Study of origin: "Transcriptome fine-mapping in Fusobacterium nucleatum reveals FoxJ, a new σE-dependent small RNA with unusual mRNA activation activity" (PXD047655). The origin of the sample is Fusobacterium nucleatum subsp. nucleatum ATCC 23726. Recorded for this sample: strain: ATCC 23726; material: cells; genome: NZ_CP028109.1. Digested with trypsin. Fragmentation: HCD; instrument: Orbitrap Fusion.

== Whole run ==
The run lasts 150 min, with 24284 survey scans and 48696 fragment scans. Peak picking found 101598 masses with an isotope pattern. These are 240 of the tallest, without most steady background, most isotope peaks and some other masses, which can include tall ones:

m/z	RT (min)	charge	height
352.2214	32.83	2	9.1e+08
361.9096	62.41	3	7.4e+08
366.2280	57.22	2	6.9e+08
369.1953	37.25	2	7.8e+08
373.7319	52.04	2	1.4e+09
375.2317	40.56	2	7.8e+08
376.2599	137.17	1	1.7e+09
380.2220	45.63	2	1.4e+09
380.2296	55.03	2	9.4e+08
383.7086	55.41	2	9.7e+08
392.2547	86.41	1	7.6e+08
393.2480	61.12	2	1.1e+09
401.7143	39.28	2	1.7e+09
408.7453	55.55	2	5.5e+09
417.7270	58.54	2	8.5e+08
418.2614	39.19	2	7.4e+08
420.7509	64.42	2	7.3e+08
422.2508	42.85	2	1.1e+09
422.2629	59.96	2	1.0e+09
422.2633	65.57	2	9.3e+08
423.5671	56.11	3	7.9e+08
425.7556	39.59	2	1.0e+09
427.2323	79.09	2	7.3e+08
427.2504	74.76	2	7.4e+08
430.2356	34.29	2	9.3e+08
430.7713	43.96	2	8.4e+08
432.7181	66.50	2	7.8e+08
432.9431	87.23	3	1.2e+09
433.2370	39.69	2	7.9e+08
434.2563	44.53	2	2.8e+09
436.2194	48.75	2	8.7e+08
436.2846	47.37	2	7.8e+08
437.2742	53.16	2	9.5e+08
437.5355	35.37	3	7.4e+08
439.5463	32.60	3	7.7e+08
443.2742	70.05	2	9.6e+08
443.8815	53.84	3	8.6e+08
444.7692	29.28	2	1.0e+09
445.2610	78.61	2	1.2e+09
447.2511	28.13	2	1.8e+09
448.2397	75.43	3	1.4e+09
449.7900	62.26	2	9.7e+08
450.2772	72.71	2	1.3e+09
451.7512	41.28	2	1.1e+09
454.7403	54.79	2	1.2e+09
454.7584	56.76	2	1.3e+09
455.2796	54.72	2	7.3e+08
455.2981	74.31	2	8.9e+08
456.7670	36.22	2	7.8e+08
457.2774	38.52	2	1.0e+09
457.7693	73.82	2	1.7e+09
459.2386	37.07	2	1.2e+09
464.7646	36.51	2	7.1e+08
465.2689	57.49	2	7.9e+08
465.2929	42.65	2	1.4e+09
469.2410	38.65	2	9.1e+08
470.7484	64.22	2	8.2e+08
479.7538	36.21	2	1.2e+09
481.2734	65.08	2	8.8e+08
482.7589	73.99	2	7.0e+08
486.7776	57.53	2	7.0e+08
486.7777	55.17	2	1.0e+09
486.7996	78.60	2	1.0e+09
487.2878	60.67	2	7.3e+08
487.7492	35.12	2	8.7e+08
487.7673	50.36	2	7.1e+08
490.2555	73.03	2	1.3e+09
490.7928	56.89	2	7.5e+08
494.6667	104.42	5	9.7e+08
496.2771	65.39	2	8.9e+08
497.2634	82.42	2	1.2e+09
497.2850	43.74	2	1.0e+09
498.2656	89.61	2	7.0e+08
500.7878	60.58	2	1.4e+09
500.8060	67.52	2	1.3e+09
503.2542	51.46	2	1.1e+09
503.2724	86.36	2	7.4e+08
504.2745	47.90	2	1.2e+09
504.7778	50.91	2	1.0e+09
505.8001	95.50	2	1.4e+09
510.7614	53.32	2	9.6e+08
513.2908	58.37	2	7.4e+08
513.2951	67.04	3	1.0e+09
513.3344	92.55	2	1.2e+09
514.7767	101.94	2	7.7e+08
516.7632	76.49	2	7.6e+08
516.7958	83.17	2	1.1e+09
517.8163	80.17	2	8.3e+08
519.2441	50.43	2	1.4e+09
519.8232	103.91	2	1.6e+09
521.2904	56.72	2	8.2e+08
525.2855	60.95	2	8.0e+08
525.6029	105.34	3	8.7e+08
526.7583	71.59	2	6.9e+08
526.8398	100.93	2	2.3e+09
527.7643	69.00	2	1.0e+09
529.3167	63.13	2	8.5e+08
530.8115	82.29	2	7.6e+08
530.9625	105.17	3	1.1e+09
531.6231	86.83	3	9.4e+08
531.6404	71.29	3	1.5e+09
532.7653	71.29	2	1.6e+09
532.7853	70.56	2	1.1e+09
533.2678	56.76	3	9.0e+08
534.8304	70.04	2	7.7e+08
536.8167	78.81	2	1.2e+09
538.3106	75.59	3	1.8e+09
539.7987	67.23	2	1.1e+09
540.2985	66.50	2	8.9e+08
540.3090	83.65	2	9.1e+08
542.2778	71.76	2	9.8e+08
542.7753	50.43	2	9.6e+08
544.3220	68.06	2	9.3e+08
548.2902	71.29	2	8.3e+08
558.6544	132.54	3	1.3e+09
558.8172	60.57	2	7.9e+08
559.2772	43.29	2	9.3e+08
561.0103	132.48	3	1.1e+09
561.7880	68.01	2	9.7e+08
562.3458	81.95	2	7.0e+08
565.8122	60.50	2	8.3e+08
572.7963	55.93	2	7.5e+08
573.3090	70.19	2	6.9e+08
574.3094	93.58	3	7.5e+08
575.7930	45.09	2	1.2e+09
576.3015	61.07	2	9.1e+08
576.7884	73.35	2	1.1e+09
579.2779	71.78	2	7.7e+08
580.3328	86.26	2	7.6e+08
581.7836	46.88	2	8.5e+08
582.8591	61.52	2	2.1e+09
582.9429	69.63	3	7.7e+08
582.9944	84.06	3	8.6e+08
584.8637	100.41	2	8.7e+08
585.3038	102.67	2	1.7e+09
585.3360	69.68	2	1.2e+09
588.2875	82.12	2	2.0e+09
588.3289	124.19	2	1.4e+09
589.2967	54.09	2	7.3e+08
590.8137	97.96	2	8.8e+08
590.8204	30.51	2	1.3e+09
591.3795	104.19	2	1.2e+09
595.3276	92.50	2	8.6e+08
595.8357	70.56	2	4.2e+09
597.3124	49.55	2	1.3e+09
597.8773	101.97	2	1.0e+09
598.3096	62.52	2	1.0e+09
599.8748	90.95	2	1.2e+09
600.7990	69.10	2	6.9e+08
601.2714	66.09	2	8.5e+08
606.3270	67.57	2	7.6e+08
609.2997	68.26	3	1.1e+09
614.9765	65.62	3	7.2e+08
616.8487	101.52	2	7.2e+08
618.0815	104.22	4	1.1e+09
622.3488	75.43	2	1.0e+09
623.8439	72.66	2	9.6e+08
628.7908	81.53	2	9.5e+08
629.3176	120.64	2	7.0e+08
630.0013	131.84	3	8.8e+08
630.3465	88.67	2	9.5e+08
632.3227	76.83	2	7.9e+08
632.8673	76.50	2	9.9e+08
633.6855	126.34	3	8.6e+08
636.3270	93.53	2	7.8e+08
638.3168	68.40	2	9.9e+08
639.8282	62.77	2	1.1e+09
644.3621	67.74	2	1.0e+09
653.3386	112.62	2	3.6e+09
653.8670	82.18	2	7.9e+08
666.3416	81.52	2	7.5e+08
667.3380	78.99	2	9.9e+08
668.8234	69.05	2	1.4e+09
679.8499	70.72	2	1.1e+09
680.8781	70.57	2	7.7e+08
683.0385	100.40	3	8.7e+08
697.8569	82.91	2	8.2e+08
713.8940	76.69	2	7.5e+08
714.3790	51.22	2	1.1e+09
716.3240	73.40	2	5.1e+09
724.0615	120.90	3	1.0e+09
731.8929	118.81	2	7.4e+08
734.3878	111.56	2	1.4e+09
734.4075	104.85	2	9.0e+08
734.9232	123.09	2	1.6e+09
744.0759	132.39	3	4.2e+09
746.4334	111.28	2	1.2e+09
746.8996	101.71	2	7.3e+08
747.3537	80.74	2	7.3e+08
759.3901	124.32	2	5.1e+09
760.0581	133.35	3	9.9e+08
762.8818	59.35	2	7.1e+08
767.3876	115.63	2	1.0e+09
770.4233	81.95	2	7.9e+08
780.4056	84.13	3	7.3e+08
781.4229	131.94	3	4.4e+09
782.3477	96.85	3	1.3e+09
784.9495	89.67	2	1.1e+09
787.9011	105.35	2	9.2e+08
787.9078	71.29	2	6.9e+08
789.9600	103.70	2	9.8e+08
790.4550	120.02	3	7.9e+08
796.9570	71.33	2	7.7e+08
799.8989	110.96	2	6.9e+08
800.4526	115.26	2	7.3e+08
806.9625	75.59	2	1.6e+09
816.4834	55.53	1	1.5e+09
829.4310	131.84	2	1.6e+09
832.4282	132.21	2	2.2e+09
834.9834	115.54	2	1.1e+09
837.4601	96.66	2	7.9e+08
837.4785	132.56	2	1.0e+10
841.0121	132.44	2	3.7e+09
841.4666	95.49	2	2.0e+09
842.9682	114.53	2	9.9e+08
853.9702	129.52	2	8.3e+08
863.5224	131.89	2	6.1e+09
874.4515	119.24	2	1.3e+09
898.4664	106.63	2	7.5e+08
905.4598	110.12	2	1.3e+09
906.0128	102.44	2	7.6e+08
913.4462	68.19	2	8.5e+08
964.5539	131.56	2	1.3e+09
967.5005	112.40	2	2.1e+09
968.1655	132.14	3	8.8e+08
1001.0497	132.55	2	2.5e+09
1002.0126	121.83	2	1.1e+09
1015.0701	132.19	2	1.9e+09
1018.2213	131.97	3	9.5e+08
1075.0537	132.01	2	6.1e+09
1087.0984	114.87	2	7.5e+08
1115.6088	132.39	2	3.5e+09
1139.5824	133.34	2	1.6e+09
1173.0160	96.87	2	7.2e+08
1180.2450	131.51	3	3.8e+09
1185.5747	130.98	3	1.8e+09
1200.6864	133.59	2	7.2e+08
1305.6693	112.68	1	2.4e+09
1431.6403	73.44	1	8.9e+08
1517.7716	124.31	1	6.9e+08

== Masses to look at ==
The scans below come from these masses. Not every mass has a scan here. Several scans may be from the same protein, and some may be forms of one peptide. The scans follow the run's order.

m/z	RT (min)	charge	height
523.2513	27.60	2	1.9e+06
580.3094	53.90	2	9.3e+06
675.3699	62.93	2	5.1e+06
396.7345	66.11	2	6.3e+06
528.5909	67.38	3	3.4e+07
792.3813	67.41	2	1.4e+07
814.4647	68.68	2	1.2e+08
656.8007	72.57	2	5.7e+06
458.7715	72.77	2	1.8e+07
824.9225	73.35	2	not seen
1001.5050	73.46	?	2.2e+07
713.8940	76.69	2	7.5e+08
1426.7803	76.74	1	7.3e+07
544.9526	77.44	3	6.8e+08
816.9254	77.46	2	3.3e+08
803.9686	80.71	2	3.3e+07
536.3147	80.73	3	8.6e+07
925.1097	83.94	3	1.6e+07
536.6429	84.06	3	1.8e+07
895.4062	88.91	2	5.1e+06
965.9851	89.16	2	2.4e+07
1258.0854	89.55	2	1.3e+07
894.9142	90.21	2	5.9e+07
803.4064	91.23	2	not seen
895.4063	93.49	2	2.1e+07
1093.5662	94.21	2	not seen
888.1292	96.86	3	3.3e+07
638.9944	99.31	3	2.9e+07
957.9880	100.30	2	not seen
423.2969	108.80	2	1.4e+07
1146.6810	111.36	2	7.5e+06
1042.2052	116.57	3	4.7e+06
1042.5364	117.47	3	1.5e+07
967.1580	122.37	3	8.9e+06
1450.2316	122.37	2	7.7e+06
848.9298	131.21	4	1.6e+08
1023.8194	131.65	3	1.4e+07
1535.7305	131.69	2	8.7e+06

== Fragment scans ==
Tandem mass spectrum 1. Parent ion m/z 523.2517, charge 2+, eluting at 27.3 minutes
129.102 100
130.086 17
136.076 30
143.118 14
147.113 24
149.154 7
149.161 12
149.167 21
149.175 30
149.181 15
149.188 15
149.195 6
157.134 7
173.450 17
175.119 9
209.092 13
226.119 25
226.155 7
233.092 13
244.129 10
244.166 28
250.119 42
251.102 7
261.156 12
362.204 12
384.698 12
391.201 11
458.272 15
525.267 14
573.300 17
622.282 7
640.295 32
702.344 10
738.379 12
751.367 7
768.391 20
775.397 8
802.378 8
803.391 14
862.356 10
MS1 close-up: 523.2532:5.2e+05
Candidate peptides:
- NYKN[Deamidated]YTNK (almost certain, 99%)
From: Glutaconate CoA-transferase subunit B (gctB, D5RC24)
Fragment matches: 129.102: y1-H2O; 250.119: a2; 640.295: y5; 136.076: immonium Y; 147.113: y1; 768.391: y6; 130.086: y1-NH3; 525.267: y4; 384.698: y6++; 261.156: y2; 362.204: y3; 244.129: y2-NH3; 622.282: y5-H2O; 751.367: y6-NH3

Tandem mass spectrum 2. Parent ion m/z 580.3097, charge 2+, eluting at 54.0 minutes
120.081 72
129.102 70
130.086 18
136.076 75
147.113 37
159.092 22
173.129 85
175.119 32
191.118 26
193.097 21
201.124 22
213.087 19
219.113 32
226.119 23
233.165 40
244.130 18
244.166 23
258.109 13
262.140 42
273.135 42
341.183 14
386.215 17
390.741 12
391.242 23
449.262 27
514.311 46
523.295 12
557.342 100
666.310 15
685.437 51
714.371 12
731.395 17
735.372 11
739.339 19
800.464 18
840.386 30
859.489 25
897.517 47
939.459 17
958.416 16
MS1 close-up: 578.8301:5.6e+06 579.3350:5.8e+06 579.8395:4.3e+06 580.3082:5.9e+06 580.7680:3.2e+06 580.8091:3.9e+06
Candidate peptides:
- NWKQELVDK (almost certain, 99%)
From: Demethylmenaquinone methyltransferase (ubiE, D5REM1)
Fragment matches: 129.102: y1-H2O; 273.135: a2; 262.140: y2; 147.113: y1; 859.489: y7; 159.092: immonium W; 130.086: y1-NH3; 244.130: y2-H2O; 731.395: y6; 714.371: y6-NH3

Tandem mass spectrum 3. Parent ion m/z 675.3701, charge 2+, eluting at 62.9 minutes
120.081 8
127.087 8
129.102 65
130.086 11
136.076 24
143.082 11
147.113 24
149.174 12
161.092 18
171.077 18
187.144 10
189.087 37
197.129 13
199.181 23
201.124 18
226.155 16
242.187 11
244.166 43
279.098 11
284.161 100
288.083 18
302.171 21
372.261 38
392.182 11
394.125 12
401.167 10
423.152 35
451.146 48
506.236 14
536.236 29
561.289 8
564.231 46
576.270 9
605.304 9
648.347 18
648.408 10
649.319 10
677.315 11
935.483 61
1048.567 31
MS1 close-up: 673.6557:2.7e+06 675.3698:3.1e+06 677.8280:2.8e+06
Candidate peptides:
- STIIGDDYIKPK (almost certain, 99%)
From: Glutaconate CoA-transferase subunit B (gctB, D5RC24)
Fragment matches: 284.161: b3-H2O; 129.102: y1-H2O; 935.483: y8; 451.146: internal GDDY; 244.166: y2; 372.261: y3; 189.087: b2; 1048.567: y9; 136.076: immonium Y; 147.113: y1; 302.171: b3; 171.077: b2-H2O; 161.092: a2; 288.083: internal GDD; 226.155: y2-H2O; 394.125: internal DDY; 130.086: y1-NH3; 242.187: internal IK; 279.098: internal DY; 392.182: internal DYI; 648.408: y5; 401.167: internal IGDD

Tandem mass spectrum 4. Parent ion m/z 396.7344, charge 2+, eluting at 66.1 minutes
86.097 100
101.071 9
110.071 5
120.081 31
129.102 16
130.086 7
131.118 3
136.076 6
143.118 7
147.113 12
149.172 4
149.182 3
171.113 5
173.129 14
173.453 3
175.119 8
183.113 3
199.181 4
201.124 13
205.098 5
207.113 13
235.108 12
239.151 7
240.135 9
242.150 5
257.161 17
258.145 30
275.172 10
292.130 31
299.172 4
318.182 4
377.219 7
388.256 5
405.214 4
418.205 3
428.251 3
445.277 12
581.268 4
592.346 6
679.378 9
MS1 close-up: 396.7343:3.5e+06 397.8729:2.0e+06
Candidate peptides:
- ISFGLQK (almost certain, 99%)
From: Demethylmenaquinone methyltransferase (ubiE, D5REM1)
Fragment matches: 86.097: immonium L/I; 292.130: internal SFG; 120.081: immonium F; 258.145: y2-NH3; 257.161: y2-H2O; 129.102: y1-H2O; 173.129: a2; 207.113: internal SF-CO; 201.124: b2; 445.277: y4; 235.108: internal SF; 147.113: y1; 275.172: y2; 679.378: y6; 101.071: immonium Q; 130.086: y1-NH3; 143.118: internal GL-CO; 377.219: a4; 592.346: y5; 205.098: internal FG; 171.113: internal GL; 242.150: internal LQ; 388.256: y3; 405.214: b4; 299.172: internal GLQ; 318.182: internal FGL; 428.251: y4-NH3; 183.113: b2-H2O

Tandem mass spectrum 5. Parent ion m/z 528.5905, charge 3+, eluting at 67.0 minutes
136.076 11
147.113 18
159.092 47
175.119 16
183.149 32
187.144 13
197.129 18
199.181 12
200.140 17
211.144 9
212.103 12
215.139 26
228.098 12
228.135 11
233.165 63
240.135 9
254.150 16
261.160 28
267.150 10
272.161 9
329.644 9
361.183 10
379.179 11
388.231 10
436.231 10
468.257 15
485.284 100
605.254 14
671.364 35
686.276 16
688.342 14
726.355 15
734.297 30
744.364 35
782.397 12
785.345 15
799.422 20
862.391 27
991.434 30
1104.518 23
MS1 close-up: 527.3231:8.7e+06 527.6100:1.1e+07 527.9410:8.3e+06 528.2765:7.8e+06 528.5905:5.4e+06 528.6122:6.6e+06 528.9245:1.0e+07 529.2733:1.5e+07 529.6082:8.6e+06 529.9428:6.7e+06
Candidate peptides:
- LM[Oxidation]GHC[Carbamidomethyl]AVQWPNVR (almost certain, 99%)
From: Glutaconate CoA-transferase subunit B (gctB, D5RC24)
Fragment matches: 485.284: y4; 159.092: immonium W; 671.364: y5; 799.422: y6; 197.129: b2-CH4SO; 254.150: b3-CH4SO; 686.276: b6; 175.119: y1; 468.257: y4-NH3; 785.345: b7; 782.397: y6-NH3; 388.231: y3

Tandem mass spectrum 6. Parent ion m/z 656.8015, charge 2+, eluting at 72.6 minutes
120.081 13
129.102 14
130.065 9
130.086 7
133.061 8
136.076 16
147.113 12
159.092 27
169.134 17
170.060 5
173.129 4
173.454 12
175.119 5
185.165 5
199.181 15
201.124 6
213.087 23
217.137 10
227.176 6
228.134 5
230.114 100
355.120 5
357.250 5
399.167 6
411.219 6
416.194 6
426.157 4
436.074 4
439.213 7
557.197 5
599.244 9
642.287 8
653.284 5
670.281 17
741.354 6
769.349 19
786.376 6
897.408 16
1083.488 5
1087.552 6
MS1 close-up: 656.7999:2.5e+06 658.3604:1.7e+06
Candidate peptides:
- LMGHC[Carbamidomethyl]AVQWPN (almost certain, 99%)
From: Glutaconate CoA-transferase subunit B (gctB, D5RC24)
Fragment matches: 230.114: y2; 159.092: immonium W; 213.087: y2-NH3; 769.349: b7; 670.281: b6; 897.408: b8; 217.137: a2; 599.244: b5; 642.287: a6; 133.061: y1; 439.213: b4; 741.354: a7; 411.219: a4; 399.167: y3-NH3; 416.194: y3; 228.134: internal VQ; 355.120: internal GHC[Carbamidomethyl]; 1083.488: b9; 426.157: internal GHC[Carbamidomethyl]A

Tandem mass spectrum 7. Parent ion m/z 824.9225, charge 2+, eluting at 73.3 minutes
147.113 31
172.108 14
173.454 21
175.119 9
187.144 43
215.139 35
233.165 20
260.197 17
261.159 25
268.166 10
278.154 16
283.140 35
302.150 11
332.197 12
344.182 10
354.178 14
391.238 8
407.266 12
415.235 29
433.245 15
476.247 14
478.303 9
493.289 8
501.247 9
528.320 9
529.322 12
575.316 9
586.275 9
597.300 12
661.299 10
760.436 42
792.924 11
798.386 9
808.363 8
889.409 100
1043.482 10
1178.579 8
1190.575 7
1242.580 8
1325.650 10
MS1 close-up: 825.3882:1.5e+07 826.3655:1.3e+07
Candidate peptides:
- M[Oxidation]IREDIDPGQAFIK (almost certain, 99%)
From: Glutaconate CoA-transferase subunit B (gctB, D5RC24)
Fragment matches: 889.409: b7; 760.436: y7; 283.140: internal PGQ; 147.113: y1; 260.197: y2; 354.178: internal PGQA; 597.300: b5-CH4SO; 332.197: internal AFI; 407.266: y3; 792.924: precursor-CH4SO++; 661.299: b5; 1325.650: b12-CH4SO; 1043.482: b9; 478.303: y4; 586.275: b10++; 501.247: internal PGQAF; 1178.579: b11-CH4SO; 1242.580: b11

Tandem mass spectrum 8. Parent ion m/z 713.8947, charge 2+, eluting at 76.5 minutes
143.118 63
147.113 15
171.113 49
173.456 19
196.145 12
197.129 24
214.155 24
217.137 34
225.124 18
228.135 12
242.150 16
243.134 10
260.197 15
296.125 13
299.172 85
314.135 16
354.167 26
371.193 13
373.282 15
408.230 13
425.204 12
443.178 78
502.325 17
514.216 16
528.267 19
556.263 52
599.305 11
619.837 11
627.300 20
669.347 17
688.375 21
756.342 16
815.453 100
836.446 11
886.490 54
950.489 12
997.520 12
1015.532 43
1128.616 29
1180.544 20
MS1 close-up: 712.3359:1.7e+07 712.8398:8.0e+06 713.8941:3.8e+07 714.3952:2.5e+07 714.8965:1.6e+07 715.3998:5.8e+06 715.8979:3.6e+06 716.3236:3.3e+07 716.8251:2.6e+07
Candidate peptides:
- AVQLEAPSEEIIK (almost certain, 99%)
From: Glutaconate CoA-transferase subunit B (gctB, D5RC24)
Fragment matches: 815.453: y7; 299.172: b3; 443.178: internal PSEE; 143.118: a2; 886.490: y8; 556.263: internal PSEEI; 171.113: b2; 1015.532: y9; 1128.616: y10; 214.155: internal QL-CO; 225.124: internal LE-H2O; 502.325: y4; 669.347: internal PSEEII; 242.150: internal QL; 314.135: internal PSE; 373.282: y3; 260.197: y2; 147.113: y1; 296.125: internal PSE-H2O; 371.193: internal QLE; 408.230: y7++; 228.135: internal VQ; 997.520: y9-H2O; 619.837: y11-H2O++; 243.134: internal LE

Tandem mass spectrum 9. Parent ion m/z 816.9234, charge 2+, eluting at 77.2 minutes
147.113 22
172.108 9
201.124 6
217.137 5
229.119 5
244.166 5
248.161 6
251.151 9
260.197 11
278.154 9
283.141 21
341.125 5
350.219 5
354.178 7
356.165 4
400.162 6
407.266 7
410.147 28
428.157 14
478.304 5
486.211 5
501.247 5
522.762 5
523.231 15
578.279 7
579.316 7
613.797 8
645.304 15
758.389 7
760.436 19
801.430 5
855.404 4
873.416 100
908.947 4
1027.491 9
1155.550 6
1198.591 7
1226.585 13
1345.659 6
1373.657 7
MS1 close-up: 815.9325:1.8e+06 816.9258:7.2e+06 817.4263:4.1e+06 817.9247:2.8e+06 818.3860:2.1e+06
Compared with scan 7, the neutral mass is about 16.00 Da lighter. Recurring here: scan 7's y1, y2, y3, y4 and y7. Shifted by that mass, divided by the ion's charge: that scan's b5 to 645.304, b7 to 873.416, b9 to 1027.491, b10++ to 578.279, b11 to 1226.585.
Candidate peptides:
- MIREDIDPGQAFIK (almost certain, 99%)
From: Glutaconate CoA-transferase subunit B (gctB, D5RC24)
Fragment matches: 873.416: b7; 147.113: y1; 283.141: internal PGQ; 760.436: y7; 645.304: b5; 1226.585: b11; 260.197: y2; 1027.491: b9; 613.797: b11++; 354.178: internal PGQA; 1198.591: a11; 578.279: b10++; 758.389: b6; 1373.657: b12; 407.266: y3; 1155.550: b10; 1345.659: a12; 201.124: internal DI-CO; 478.304: y4; 501.247: internal PGQAF; 229.119: internal DI; 217.137: a2; 855.404: b7-H2O

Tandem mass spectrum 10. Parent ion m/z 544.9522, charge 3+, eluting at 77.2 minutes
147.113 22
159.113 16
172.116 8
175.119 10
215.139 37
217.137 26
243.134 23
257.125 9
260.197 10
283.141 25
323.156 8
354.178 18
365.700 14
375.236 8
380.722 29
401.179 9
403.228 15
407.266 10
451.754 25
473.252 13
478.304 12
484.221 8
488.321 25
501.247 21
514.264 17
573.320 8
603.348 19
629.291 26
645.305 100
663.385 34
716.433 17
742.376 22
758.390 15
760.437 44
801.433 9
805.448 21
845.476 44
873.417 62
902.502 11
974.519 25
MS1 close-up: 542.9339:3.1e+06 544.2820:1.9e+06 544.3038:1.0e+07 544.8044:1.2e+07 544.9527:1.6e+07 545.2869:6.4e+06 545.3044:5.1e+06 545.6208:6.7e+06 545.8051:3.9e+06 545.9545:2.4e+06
Same neutral mass as scan 9, in a different charge state and at about the same time. The peaks in common include scan 9's b5, b6, b7, y1, y2, y3, y4 and y7.
Candidate peptides:
- MIREDIDPGQAFIK (almost certain, 99%)
From: Glutaconate CoA-transferase subunit B (gctB, D5RC24)
Fragment matches: 645.305: b5; 873.417: b7; 760.437: y7; 663.385: y6; 380.722: y7++; 217.137: a2; 283.141: internal PGQ; 147.113: y1; 501.247: internal PGQAF; 354.178: internal PGQA; 514.264: internal IRED; 758.390: b6; 478.304: y4; 407.266: y3; 260.197: y2; 257.125: internal GQA; 401.179: internal RED; 323.156: b5++
Probably co-isolated: IEELDLTVR (2+), giving 175.119: y1; 243.134: b2; 375.236: y3; 488.321: y4; 603.348: y5; 716.433: y6; 845.476: y7; 974.519: y8

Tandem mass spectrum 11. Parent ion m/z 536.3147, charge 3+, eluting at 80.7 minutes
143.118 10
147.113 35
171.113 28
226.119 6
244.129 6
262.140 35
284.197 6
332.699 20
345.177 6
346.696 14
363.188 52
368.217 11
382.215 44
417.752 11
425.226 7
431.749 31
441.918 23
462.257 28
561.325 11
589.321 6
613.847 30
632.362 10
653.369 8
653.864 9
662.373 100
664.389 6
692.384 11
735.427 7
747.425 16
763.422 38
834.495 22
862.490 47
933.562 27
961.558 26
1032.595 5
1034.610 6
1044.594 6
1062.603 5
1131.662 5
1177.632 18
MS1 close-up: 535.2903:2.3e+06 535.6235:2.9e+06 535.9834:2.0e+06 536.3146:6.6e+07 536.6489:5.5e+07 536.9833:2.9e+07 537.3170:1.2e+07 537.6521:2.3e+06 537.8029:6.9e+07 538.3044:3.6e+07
Candidate peptides:
- LGLPGNRGPLAVVTDK (almost certain, 99%)
From: Glutaconate CoA-transferase subunit B (gctB, D5RC24)
Fragment matches: 662.373: y13++; 363.188: y3; 862.490: b9; 262.140: y2; 147.113: y1; 431.749: b9++; 613.847: y12++; 462.257: y4; 171.113: b2; 441.918: y13+++; 834.495: a9; 747.425: y15++; 561.325: y5; 143.118: a2; 632.362: y6; 653.864: y13-NH3++; 653.369: y13-H2O++; 425.226: internal PGNR; 244.129: y2-H2O; 345.177: y3-H2O; 284.197: b3

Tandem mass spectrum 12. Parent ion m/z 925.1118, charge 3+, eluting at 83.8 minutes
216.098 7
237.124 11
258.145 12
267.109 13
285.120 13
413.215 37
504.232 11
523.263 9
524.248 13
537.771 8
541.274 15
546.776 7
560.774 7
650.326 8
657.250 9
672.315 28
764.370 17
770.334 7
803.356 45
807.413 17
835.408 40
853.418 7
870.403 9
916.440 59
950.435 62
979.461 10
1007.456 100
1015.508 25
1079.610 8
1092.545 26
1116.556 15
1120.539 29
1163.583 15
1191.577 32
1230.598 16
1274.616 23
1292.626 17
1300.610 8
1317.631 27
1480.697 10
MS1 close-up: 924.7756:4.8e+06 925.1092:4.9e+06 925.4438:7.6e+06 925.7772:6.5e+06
Candidate peptides:
- TRFTGSGGAN[Deamidated]GIATYSNTVIMMQHEK isolated at M+1 (highly likely, 90%)
From: Glutaconate CoA-transferase subunit B (gctB, D5RC24)
Fragment matches: 1007.456: b11; 950.435: b10; 916.440: y7; 803.356: y6; 835.408: b9; 413.215: y3; 1191.577: b13; 1120.539: b12; 672.315: y5; 1317.631: y11; 1092.545: a12; 1015.508: y8; 1274.616: b14-H2O; 764.370: b8; 807.413: a9; 1292.626: b14; 1230.598: y10; 1116.556: y9; 1163.583: a13; 541.274: y4; 267.109: internal HE; 524.248: y4-NH3; 258.145: y2-H2O; 504.232: b11++; 979.461: a11; 1480.697: y12; 870.403: b18-H2O++; 523.263: y4-H2O; 650.326: b6; 1300.610: y11-NH3; 560.774: b12++; 216.098: internal NT

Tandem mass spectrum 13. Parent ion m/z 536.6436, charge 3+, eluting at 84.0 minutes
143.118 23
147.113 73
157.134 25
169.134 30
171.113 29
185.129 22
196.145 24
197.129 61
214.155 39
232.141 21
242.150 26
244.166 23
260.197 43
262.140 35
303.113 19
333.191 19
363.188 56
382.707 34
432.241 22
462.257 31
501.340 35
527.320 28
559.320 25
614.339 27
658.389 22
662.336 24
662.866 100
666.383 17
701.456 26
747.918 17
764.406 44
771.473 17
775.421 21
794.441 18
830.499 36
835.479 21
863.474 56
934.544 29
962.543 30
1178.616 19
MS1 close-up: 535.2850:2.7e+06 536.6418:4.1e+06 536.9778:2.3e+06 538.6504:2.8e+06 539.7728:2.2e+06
Relative to scan 11, this peptide measures about 0.99 Da heavier. Shared peaks include scan 11's b2, y1, y2, y3 and y4. Moved by the same mass, divided by the ion's charge: scan 11's b9 to 863.474, b9++ to 432.241, y12++ to 614.339, y13++ to 662.866, y15++ to 747.918.
Candidate peptides:
- LGLPGN[Deamidated]RGPLAVVTDK (highly likely, 90%)
From: Glutaconate CoA-transferase subunit B (gctB, D5RC24)
Fragment matches: 662.866: y13++; 147.113: y1; 363.188: y3; 863.474: b9; 262.140: y2; 462.257: y4; 171.113: b2; 614.339: y12++; 143.118: a2; 432.241: b9++; 835.479: a9; 747.918: y15++

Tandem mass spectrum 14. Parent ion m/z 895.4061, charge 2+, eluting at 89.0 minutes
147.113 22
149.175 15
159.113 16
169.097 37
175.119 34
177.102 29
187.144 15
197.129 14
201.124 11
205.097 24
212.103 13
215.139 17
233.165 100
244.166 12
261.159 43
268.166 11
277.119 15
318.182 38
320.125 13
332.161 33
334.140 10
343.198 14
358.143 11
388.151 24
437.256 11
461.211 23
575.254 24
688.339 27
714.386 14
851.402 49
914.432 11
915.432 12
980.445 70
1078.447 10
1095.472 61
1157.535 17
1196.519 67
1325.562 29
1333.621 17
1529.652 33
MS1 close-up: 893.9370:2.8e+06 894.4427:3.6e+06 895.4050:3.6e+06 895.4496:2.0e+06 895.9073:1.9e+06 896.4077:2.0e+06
Candidate peptides:
- FIGFETN[Deamidated]EYLNGNDR (almost certain, 99%)
From: Glutaconate CoA-transferase subunit B (gctB, D5RC24)
Fragment matches: 233.165: a2; 980.445: y8; 1196.519: y10; 1095.472: y9; 851.402: y7; 261.159: b2; 318.182: b3; 175.119: y1; 1529.652: y13; 177.102: internal GF-CO; 1325.562: y11; 688.339: y6; 205.097: internal GF; 575.254: y5; 461.211: y4; 277.119: internal FE; 334.140: internal GFE; 1078.447: y9-NH3

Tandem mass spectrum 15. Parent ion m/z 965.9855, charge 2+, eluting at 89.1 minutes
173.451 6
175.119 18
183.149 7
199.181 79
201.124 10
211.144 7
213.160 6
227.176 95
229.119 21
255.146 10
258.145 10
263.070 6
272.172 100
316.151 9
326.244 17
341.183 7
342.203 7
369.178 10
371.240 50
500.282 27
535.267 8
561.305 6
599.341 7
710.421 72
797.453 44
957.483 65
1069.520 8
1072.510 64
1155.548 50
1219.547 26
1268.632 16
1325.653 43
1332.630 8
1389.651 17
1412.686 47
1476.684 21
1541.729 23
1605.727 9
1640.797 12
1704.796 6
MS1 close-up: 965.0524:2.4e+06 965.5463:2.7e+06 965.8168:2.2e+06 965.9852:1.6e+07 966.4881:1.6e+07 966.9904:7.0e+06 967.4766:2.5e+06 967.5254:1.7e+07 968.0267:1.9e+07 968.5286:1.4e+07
Candidate peptides:
- LIVESGLM[Oxidation]DC[Carbamidomethyl]SPIEVPR (almost certain, 99%)
From: Glutaconate CoA-transferase subunit B (gctB, D5RC24)
Fragment matches: 272.172: y2; 227.176: b2; 199.181: a2; 710.421: y6; 957.483: y8; 1072.510: y9; 1155.548: y10-CH4SO; 371.240: y3; 1412.686: y13-CH4SO; 797.453: y7; 1325.653: y12-CH4SO; 500.282: y4; 1219.547: y10; 1541.729: y14-CH4SO; 1476.684: y13; 229.119: internal VE; 175.119: y1; 1389.651: y12; 326.244: b3; 1268.632: y11-CH4SO; 1640.797: y15-CH4SO; 258.145: internal SGL; 255.146: y2-NH3; 201.124: internal VE-CO; 1605.727: y14; 316.151: internal VES; 1332.630: y11; 599.341: b6; 183.149: internal PI-CO; 342.203: internal IVE; 211.144: internal PI; 1704.796: y15; 213.160: internal IV; 263.070: internal M[Oxidation]D

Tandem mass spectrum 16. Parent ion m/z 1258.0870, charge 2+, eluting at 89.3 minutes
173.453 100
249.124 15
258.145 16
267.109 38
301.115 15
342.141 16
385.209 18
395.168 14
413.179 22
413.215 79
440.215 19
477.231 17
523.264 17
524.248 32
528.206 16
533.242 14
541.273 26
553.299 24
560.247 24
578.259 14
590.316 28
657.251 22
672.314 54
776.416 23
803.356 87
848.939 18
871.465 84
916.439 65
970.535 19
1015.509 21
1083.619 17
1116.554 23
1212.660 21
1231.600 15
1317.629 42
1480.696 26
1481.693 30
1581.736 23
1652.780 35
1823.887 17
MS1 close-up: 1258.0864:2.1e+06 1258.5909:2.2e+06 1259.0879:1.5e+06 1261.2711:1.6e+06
Candidate peptides:
- FTGSGGAN[Deamidated]GIATYSNTVIMMQHEK (more likely than not, 65%)
- FTGSGGANGIATYSNTVIMMQHEK isolated at M+1 (less likely, 15%)
The extra dalton could be deamidation or an isotope peak.
From: Glutaconate CoA-transferase subunit B (gctB, D5RC24), if the peptide is right
Fragment matches (best match): 803.356: y6; 413.215: y3; 916.439: y7; 672.314: y5; 1317.629: y11; 267.109: internal HE; 1652.780: y14; 524.248: y4-NH3; 1481.693: y12 isotope; 541.273: y4; 1480.696: y12; 560.247: b7-H2O; 1581.736: y13; 1116.554: y9; 1015.509: y8; 523.264: y4-H2O; 528.206: internal MMQH; 258.145: y2-H2O; 301.115: internal GGAN[Deamidated]; 249.124: b2; 395.168: internal QHE; 578.259: b7

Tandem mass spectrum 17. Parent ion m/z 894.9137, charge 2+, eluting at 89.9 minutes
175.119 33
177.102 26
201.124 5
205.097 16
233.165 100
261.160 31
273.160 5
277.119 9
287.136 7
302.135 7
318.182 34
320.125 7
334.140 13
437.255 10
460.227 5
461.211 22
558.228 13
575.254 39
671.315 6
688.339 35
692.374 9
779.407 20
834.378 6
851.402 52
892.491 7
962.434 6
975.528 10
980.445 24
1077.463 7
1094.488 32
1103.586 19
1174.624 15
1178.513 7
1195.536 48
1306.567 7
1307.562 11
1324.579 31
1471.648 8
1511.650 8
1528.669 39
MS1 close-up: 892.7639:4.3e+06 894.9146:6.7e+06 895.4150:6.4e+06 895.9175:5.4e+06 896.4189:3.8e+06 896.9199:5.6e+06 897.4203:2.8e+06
Relative to scan 14, the neutral mass is about 0.98 Da lighter. The peaks in common include scan 14's b2, b3, y1, y4, y5, y6, y7 and y8. Moved by the same mass: scan 14's y9 to 1094.488, y10 to 1195.536, y11 to 1324.579, y13 to 1528.669.
Candidate peptides:
- FIGFETNEYLNGNDR (almost certain, 99%)
From: Glutaconate CoA-transferase subunit B (gctB, D5RC24)
Fragment matches: 233.165: a2; 851.402: y7; 1195.536: y10; 575.254: y5; 1528.669: y13; 688.339: y6; 318.182: b3; 175.119: y1; 1094.488: y9; 261.160: b2; 1324.579: y11; 177.102: internal GF-CO; 980.445: y8; 461.211: y4; 205.097: internal GF; 558.228: y5-NH3; 334.140: internal GFE; 1307.562: y11-NH3; 277.119: internal FE; 1471.648: y12; 1511.650: y13-NH3; 1306.567: y11-H2O; 1178.513: y10-NH3; 1077.463: y9-NH3; 671.315: y6-NH3; 962.434: y8-H2O; 834.378: y7-NH3

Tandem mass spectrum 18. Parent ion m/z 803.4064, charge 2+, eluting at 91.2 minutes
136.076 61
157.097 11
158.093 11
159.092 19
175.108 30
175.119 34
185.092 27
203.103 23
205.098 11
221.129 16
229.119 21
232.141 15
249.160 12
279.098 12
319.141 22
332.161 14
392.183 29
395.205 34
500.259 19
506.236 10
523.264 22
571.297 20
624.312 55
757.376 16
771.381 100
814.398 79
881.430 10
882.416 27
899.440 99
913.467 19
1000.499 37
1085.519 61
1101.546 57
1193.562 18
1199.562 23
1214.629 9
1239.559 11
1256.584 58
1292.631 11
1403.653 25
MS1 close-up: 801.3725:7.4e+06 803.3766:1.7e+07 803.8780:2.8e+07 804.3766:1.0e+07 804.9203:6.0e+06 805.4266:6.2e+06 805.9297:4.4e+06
Candidate peptides:
- IDYITSVGWAGGPGGR (almost certain, 99%)
From: Glutaconate CoA-transferase subunit B (gctB, D5RC24)
Fragment matches: 814.398: y9; 136.076: immonium Y; 1101.546: y12; 1000.499: y11; 175.119: y1; 392.183: b3; 229.119: b2; 571.297: y7; 913.467: y10; 159.092: immonium W; 500.259: y6; 757.376: y8; 232.141: y2; 158.093: y1-NH3; 1214.629: y13

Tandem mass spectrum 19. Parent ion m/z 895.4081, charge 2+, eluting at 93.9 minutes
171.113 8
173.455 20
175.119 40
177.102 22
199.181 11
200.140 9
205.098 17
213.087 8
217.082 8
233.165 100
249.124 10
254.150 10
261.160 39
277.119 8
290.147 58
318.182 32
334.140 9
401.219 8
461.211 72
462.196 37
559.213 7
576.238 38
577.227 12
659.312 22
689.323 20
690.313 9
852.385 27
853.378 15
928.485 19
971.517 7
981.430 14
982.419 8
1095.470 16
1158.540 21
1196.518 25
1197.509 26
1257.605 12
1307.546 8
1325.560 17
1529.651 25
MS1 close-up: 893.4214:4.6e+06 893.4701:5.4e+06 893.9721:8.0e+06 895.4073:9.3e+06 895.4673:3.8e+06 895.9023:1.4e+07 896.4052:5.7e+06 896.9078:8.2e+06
The same precursor as scan 14, but 5 min later. A modification may sit on another residue here, which would move the fragments between the two sites. Shared peaks include scan 14's b2, b3, y1, y9, y10, y11 and y13.
Candidate peptides:
- FIGFETNEYLNGN[Deamidated]DR (more likely than not, 65%)
- FIGFETNEYLN[Deamidated]GNDR (less likely, 30%)
Localization is not certain.
From: Glutaconate CoA-transferase subunit B (gctB, D5RC24)
Fragment matches (best match): 233.165: a2; 290.147: y2; 175.119: y1; 261.160: b2; 576.238: y5; 462.196: y4; 318.182: b3; 852.385: y7; 1196.518: y10; 1529.651: y13; 177.102: internal GF-CO; 689.323: y6; 1325.560: y11; 205.098: internal GF; 1095.470: y9; 981.430: y8; 249.124: internal FE-CO; 334.140: internal GFE; 1307.546: y11-H2O; 171.113: internal IG; 277.119: internal FE; 559.213: y5-NH3

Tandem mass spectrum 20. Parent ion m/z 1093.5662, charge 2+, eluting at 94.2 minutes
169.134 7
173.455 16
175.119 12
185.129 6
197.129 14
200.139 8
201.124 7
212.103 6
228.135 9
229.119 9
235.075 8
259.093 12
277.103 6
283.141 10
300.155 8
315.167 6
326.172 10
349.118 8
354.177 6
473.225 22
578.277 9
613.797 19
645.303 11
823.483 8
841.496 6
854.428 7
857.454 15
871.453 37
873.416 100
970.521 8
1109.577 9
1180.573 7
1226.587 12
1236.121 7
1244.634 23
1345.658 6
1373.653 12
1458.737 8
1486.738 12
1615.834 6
Relative to scan 9, the neutral mass is about 553.29 Da heavier. Shared peaks include that scan's b5, b7, b10++, b11, b11++ and b12.
Candidate peptides:
- MIREDIDPGQAFIKVPVEE (highly likely, 90%)
From: Glutaconate CoA-transferase subunit B (gctB, D5RC24)
Fragment matches: 873.416: b7; 473.225: y4; 613.797: b11++; 857.454: b15++; 197.129: internal VP; 1373.653: b12; 259.093: y2-H2O; 1486.738: b13; 1226.587: b11; 645.303: b5; 283.141: internal PGQ; 326.172: internal IDP; 578.277: b10++; 229.119: internal DI; 1458.737: a13; 169.134: internal VP-CO; 201.124: internal DI-CO; 1345.658: a12; 354.177: internal PGQA; 277.103: y2

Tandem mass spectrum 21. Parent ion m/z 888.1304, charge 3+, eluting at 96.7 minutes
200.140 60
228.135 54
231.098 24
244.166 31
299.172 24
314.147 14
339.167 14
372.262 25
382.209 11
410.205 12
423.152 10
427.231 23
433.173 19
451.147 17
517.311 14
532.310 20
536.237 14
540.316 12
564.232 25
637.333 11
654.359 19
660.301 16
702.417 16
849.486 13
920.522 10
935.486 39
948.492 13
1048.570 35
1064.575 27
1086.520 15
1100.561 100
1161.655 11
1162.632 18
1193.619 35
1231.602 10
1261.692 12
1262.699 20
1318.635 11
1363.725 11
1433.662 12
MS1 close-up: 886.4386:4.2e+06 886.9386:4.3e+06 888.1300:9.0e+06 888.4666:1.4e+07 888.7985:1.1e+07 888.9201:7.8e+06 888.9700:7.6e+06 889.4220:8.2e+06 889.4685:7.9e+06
Relative to scan 3, the neutral mass is about 1312.64 Da heavier. The peaks in common include scan 3's y2, y3, y8 and y9.
Candidate peptides:
- IGGAQINPYGDLNSTIIGDDYIKPK (almost certain, 99%)
From: Glutaconate CoA-transferase subunit B (gctB, D5RC24)
Fragment matches: 200.140: a3; 228.135: b3; 935.486: y8; 1048.570: y9; 244.166: y2; 372.262: y3; 299.172: b4; 427.231: b5; 1262.699: y11; 433.173: internal PYGD; 654.359: b7; 451.147: internal GDDY; 660.301: internal PYGDLN; 1086.520: b11; 314.147: internal GGAQ; 410.205: b5-NH3; 540.316: b6; 1161.655: y10; 637.333: b7-NH3

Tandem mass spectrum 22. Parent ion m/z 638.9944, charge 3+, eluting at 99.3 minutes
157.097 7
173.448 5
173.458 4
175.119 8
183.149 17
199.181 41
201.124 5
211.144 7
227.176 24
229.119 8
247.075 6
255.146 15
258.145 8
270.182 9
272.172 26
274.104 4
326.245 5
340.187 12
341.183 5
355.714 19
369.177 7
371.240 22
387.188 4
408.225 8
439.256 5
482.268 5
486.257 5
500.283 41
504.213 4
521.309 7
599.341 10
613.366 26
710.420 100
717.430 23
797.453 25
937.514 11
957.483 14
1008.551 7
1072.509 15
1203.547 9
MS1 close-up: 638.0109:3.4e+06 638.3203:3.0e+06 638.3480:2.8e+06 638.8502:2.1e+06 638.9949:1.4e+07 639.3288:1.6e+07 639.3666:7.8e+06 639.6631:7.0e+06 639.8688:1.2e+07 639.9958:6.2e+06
Relative to scan 15, the neutral mass is about 16.00 Da lighter. Shared peaks include scan 15's y1, y2, y3, y4, y6, y7, y8 and y9. Moved by the same mass: scan 15's y10 to 1203.547.
Candidate peptides:
- LIVESGLMDC[Carbamidomethyl]SPIEVPR (almost certain, 99%)
From: Glutaconate CoA-transferase subunit B (gctB, D5RC24)
Fragment matches: 710.420: y6; 500.283: y4; 199.181: a2; 613.366: y5; 272.172: y2; 797.453: y7; 227.176: b2; 371.240: y3; 355.714: y6++; 183.149: internal PI-CO; 255.146: y2-NH3; 1072.509: y9; 957.483: y8; 340.187: internal PIE; 599.341: b6; 1203.547: y10; 258.145: internal SGL; 229.119: internal VE; 175.119: y1; 211.144: internal PI; 247.075: internal MD; 482.268: y4-H2O; 201.124: internal VE-CO; 439.256: internal PIEV; 326.245: b3; 387.188: internal ESGL; 274.104: internal ESG
Probably co-isolated: GVLAGYPVINFK (2+), giving 157.097: b2; 270.182: b3; 408.225: y3; 521.309: y4; 717.430: y6; 937.514: y8; 1008.551: y9

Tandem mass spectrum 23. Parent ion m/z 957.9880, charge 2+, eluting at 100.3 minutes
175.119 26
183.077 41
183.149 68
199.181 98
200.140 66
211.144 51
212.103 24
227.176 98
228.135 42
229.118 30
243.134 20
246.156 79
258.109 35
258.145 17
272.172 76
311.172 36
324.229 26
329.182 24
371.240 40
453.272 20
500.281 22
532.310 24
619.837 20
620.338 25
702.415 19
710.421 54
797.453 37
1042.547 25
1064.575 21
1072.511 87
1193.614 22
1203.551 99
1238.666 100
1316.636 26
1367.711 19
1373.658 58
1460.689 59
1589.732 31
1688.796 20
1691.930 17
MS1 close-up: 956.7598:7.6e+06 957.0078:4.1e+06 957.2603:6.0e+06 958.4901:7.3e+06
The same neutral mass as scan 22, in a different charge state. The peaks in common include scan 22's y1, y2, y3, y4, y6, y7, y9 and y10.
Candidate peptides:
- LIVESGLMDC[Carbamidomethyl]SPIEVPR (almost certain, 99%)
From: Glutaconate CoA-transferase subunit B (gctB, D5RC24)
Fragment matches: 1203.551: y10; 199.181: a2; 227.176: b2; 1072.511: y9; 272.172: y2; 183.149: internal PI-CO; 1460.689: y13; 1373.658: y12; 710.421: y6; 211.144: internal PI; 371.240: y3; 797.453: y7; 1589.732: y14; 229.118: internal VE; 1316.636: y11; 175.119: y1; 500.281: y4; 1688.796: y15; 243.134: internal IE; 258.145: internal SGL

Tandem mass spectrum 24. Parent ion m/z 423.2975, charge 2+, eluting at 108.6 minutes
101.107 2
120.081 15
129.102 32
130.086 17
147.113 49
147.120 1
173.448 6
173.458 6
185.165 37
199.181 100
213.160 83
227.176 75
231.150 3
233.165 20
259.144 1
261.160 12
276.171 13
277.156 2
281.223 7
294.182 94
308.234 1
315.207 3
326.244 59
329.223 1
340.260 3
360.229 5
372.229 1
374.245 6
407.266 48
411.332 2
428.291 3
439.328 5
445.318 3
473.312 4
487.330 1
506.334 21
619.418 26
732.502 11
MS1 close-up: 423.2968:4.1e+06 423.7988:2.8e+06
Candidate peptides:
- IILVLFK (more likely than not, 70%)
- ILLVLFK (less likely, 25%)
The sequence fits with Ile and with Leu.
From: Uncharacterized protein (HMPREF0397_0711, D5RBX6)
Fragment matches (best match): 199.181: a2; 294.182: y2; 213.160: internal LV; 227.176: b2; 326.244: internal ILV; 147.113: y1; 407.266: y3; 185.165: internal LV-CO; 129.102: y1-H2O; 619.418: y5; 506.334: y4; 233.165: internal LF-CO; 130.086: y1-NH3; 120.081: immonium F; 276.171: y2-H2O; 261.160: internal LF; 732.502: y6; 360.229: internal VLF; 439.328: b4; 473.312: internal LVLF; 340.260: b3; 411.332: a4; 277.156: y2-NH3; 101.107: immonium K

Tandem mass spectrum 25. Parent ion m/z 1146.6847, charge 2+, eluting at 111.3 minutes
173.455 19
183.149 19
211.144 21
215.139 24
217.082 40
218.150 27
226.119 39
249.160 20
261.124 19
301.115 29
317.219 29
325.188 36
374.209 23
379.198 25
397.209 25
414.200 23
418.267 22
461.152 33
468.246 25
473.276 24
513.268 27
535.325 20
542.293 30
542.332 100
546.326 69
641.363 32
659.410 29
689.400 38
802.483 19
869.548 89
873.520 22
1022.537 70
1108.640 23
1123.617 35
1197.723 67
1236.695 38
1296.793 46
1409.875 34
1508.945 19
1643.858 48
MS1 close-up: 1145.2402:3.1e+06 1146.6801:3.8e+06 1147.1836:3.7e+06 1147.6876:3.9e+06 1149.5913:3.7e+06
Candidate peptides:
- EIKDGQIVIVGTGLPLIGATVAK (highly likely, 90%)
From: Glutaconate CoA-transferase subunit B (gctB, D5RC24)
Fragment matches: 869.548: y9; 546.326: y6; 1197.723: y13; 1296.793: y14; 1236.695: b12-NH3; 1409.875: y15; 659.410: y7; 301.115: internal DGQ; 317.219: y3; 218.150: y2; 468.246: b4-H2O; 215.139: a2; 414.200: internal DGQI; 418.267: y4; 1508.945: y16

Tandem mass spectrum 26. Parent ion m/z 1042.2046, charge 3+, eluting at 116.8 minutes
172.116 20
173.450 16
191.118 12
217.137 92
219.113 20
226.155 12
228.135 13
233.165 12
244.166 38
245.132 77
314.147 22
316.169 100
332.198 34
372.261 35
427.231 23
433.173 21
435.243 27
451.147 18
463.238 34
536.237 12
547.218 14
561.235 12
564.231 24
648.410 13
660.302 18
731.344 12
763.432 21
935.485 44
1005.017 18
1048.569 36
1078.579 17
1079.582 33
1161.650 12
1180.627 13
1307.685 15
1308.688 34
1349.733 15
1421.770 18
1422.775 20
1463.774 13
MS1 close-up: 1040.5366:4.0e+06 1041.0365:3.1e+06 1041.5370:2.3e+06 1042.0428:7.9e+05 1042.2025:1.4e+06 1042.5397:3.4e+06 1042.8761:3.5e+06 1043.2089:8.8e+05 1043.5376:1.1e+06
Compared with scan 21, the neutral mass is about 462.22 Da heavier. Shared peaks include scan 21's y2, y3, y8, y9 and y10.
Candidate peptides:
- MIAFIGGAQINPYGDLNSTIIGDDYIKPK (highly likely, 90%)
From: Glutaconate CoA-transferase subunit B (gctB, D5RC24)
Fragment matches: 316.169: b3; 217.137: a2; 245.132: b2; 935.485: y8; 244.166: y2; 1048.569: y9; 372.261: y3; 463.238: b4; 332.198: internal IAF; 435.243: a4; 427.231: internal AQIN; 314.147: internal GGAQ; 763.432: y6; 433.173: internal PYGD; 219.113: internal AF; 660.302: internal PYGDLN; 451.147: internal GDDY; 1005.017: y18++; 1349.733: y12; 1463.774: y13; 648.410: y5; 228.135: internal IN; 191.118: internal AF-CO; 1161.650: y10; 226.155: y2-H2O

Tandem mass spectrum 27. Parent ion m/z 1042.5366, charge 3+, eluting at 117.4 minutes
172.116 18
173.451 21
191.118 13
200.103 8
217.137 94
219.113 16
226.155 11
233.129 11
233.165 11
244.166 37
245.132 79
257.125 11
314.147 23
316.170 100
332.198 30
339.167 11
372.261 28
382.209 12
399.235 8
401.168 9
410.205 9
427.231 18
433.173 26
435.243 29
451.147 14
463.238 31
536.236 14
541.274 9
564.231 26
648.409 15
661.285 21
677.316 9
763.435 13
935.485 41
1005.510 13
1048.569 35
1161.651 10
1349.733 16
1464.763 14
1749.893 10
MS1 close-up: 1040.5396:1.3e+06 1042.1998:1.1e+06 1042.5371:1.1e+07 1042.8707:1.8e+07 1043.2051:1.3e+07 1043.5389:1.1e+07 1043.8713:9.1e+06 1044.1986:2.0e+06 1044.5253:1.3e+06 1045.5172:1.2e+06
Against scan 26, this peptide measures about 1.00 Da heavier. Recurring here: that scan's y2, y3, y5, y6, y8, y9, y10 and y12. Shifted by that mass, divided by the ion's charge: that scan's y13 to 1464.763, y18++ to 1005.510.
Candidate peptides:
- MIAFIGGAQINPYGDLN[Deamidated]STIIGDDYIKPK (almost certain, 98%)
From: Glutaconate CoA-transferase subunit B (gctB, D5RC24)
Fragment matches: 316.170: b3; 217.137: a2; 245.132: b2; 935.485: y8; 244.166: y2; 1048.569: y9; 463.238: b4; 332.198: internal IAF; 435.243: a4; 372.261: y3; 433.173: internal PYGD; 314.147: internal GGAQ; 661.285: internal PYGDLN[Deamidated]; 427.231: internal AQIN; 1349.733: y12; 219.113: internal AF; 648.409: y5; 1464.763: y13; 451.147: internal GDDY; 191.118: internal AF-CO; 1005.510: y18++; 763.435: y6; 226.155: y2-H2O; 257.125: internal GAQ; 1749.893: y16; 1161.651: y10; 401.168: internal GDLN[Deamidated]; 200.103: internal AQ

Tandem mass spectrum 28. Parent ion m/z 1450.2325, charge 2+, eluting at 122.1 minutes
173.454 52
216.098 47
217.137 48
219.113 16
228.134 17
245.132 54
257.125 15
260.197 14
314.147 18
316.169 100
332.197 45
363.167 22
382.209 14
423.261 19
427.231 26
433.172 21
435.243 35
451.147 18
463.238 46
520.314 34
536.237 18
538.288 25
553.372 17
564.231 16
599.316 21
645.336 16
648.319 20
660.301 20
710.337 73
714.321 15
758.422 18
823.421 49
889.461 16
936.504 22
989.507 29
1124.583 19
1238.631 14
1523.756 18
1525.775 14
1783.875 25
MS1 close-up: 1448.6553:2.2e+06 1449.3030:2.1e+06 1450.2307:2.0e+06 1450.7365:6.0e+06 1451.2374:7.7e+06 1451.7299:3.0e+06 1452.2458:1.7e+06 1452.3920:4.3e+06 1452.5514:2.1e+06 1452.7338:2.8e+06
Relative to scan 26, this peptide measures about 225.14 Da lighter. The peaks in common include that scan's b2, b3 and b4. Shifted by that mass: that scan's y5 to 423.261 (y3 here), y6 to 538.288 (y4 here), y8 to 710.337 (y6 here), y9 to 823.421 (y7 here), y10 to 936.504 (y8 here).
Candidate peptides:
- MIAFIGGAQINPYGDLNSTIIGDDYIK (almost certain, 99%)
From: Glutaconate CoA-transferase subunit B (gctB, D5RC24)
Fragment matches: 316.169: b3; 710.337: y6; 245.132: b2; 823.421: y7; 217.137: a2; 463.238: b4; 332.197: internal IAF; 435.243: a4; 427.231: internal AQIN; 538.288: y4; 1783.875: y16; 936.504: y8; 433.172: internal PYGD; 660.301: internal PYGDLN; 423.261: y3; 1124.583: y10; 314.147: internal GGAQ; 451.147: internal GDDY; 1523.756: y14; 228.134: internal IN; 219.113: internal AF; 889.461: b9; 257.125: internal GAQ; 260.197: y2; 1238.631: y11

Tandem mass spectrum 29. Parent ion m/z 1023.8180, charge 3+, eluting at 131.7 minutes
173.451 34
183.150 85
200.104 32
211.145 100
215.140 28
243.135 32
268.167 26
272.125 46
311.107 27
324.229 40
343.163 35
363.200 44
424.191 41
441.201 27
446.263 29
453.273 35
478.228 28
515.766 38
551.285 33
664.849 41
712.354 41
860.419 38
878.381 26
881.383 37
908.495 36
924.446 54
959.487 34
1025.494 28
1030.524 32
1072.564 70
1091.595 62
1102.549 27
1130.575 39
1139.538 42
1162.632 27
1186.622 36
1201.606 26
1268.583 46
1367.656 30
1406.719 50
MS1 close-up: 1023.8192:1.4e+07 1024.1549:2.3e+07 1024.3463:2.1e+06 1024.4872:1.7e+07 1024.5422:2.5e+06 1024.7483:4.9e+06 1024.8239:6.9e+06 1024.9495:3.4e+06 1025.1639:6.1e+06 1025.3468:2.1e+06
Candidate peptides:
- M[Oxidation]YLAGYYPGVTIEDIVENTGFEIDTSR (highly likely, 90%)
From: Glutaconate CoA-transferase subunit B (gctB, D5RC24)
Fragment matches: 924.446: y8; 1268.583: y11; 363.200: y3; 1139.538: y10; 424.191: b3; 343.163: internal VEN; 1367.656: y12; 1025.494: y9; 478.228: y4; 311.107: b2; 878.381: b7

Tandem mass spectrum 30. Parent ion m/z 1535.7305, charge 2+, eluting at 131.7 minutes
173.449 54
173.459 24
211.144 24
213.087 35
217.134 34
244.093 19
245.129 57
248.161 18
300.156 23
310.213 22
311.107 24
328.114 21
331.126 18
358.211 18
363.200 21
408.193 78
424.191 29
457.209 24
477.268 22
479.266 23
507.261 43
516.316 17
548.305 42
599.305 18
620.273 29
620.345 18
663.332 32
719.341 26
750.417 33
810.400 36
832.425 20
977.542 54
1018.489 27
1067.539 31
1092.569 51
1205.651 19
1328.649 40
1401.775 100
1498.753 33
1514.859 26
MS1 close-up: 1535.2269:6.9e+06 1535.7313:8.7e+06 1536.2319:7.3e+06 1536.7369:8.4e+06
Candidate peptides: none found

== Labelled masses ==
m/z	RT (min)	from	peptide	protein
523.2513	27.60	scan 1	NYKN[Deamidated]YTNK	gctB
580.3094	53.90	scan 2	NWKQELVDK	ubiE
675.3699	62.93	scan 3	STIIGDDYIKPK	gctB
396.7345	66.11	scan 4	ISFGLQK	ubiE
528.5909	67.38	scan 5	LM[Oxidation]GHC[Carbamidomethyl]AVQWPNVR	gctB
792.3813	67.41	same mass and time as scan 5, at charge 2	LM[Oxidation]GHC[Carbamidomethyl]AVQWPNVR	gctB
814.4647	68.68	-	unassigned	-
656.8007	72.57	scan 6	LMGHC[Carbamidomethyl]AVQWPN	gctB
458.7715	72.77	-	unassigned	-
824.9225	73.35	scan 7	M[Oxidation]IREDIDPGQAFIK	gctB
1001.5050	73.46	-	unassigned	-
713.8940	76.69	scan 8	AVQLEAPSEEIIK	gctB
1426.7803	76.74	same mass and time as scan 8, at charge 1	AVQLEAPSEEIIK	gctB
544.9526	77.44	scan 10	MIREDIDPGQAFIK	gctB
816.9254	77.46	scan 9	MIREDIDPGQAFIK	gctB
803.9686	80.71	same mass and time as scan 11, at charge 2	LGLPGNRGPLAVVTDK	gctB
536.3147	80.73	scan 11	LGLPGNRGPLAVVTDK	gctB
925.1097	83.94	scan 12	TRFTGSGGAN[Deamidated]GIATYSNTVIMMQHEK isolated at M+1	gctB
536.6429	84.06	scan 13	LGLPGN[Deamidated]RGPLAVVTDK	gctB
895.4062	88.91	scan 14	FIGFETN[Deamidated]EYLNGNDR	gctB
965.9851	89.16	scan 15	LIVESGLM[Oxidation]DC[Carbamidomethyl]SPIEVPR	gctB
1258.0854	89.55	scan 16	FTGSGGAN[Deamidated]GIATYSNTVIMMQHEK (uncertain)	gctB, if the peptide is right
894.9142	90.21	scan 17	FIGFETNEYLNGNDR	gctB
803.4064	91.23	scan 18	IDYITSVGWAGGPGGR	gctB
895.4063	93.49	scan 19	FIGFETNEYLNGN[Deamidated]DR (site uncertain)	gctB
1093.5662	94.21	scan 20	MIREDIDPGQAFIKVPVEE	gctB
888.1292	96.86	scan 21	IGGAQINPYGDLNSTIIGDDYIKPK	gctB
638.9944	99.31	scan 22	LIVESGLMDC[Carbamidomethyl]SPIEVPR	gctB
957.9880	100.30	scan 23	LIVESGLMDC[Carbamidomethyl]SPIEVPR	gctB
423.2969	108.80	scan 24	IILVLFK (I or L uncertain)	Uncharacterized protein (D5RBX6)
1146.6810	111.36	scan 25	EIKDGQIVIVGTGLPLIGATVAK	gctB
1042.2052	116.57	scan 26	MIAFIGGAQINPYGDLNSTIIGDDYIKPK	gctB
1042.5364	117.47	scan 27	MIAFIGGAQINPYGDLN[Deamidated]STIIGDDYIKPK	gctB
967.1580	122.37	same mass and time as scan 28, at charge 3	MIAFIGGAQINPYGDLNSTIIGDDYIK	gctB
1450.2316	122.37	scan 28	MIAFIGGAQINPYGDLNSTIIGDDYIK	gctB
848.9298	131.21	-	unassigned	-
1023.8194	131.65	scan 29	M[Oxidation]YLAGYYPGVTIEDIVENTGFEIDTSR	gctB
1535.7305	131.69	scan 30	unassigned	-

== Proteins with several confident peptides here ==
- Scans 1, 3, 5, 6, 7, 8, 9, 10, 11, 12, 13, 14, 15, 17, 18, 19, 20, 21, 22, 23, 25, 26, 27, 28 and 29: 17 peptides of Glutaconate CoA-transferase subunit B (gctB, D5RC24). These scans cover residues 4-11, 21-43, 52-68, 75-157, 164-179, 182-197 and 209-267 of its 267 residues. Scan 16 may belong here too.
- Scans 2 and 4: 2 peptides of Demethylmenaquinone methyltransferase (ubiE, D5REM1). These scans cover residues 28-43 of its 231 residues.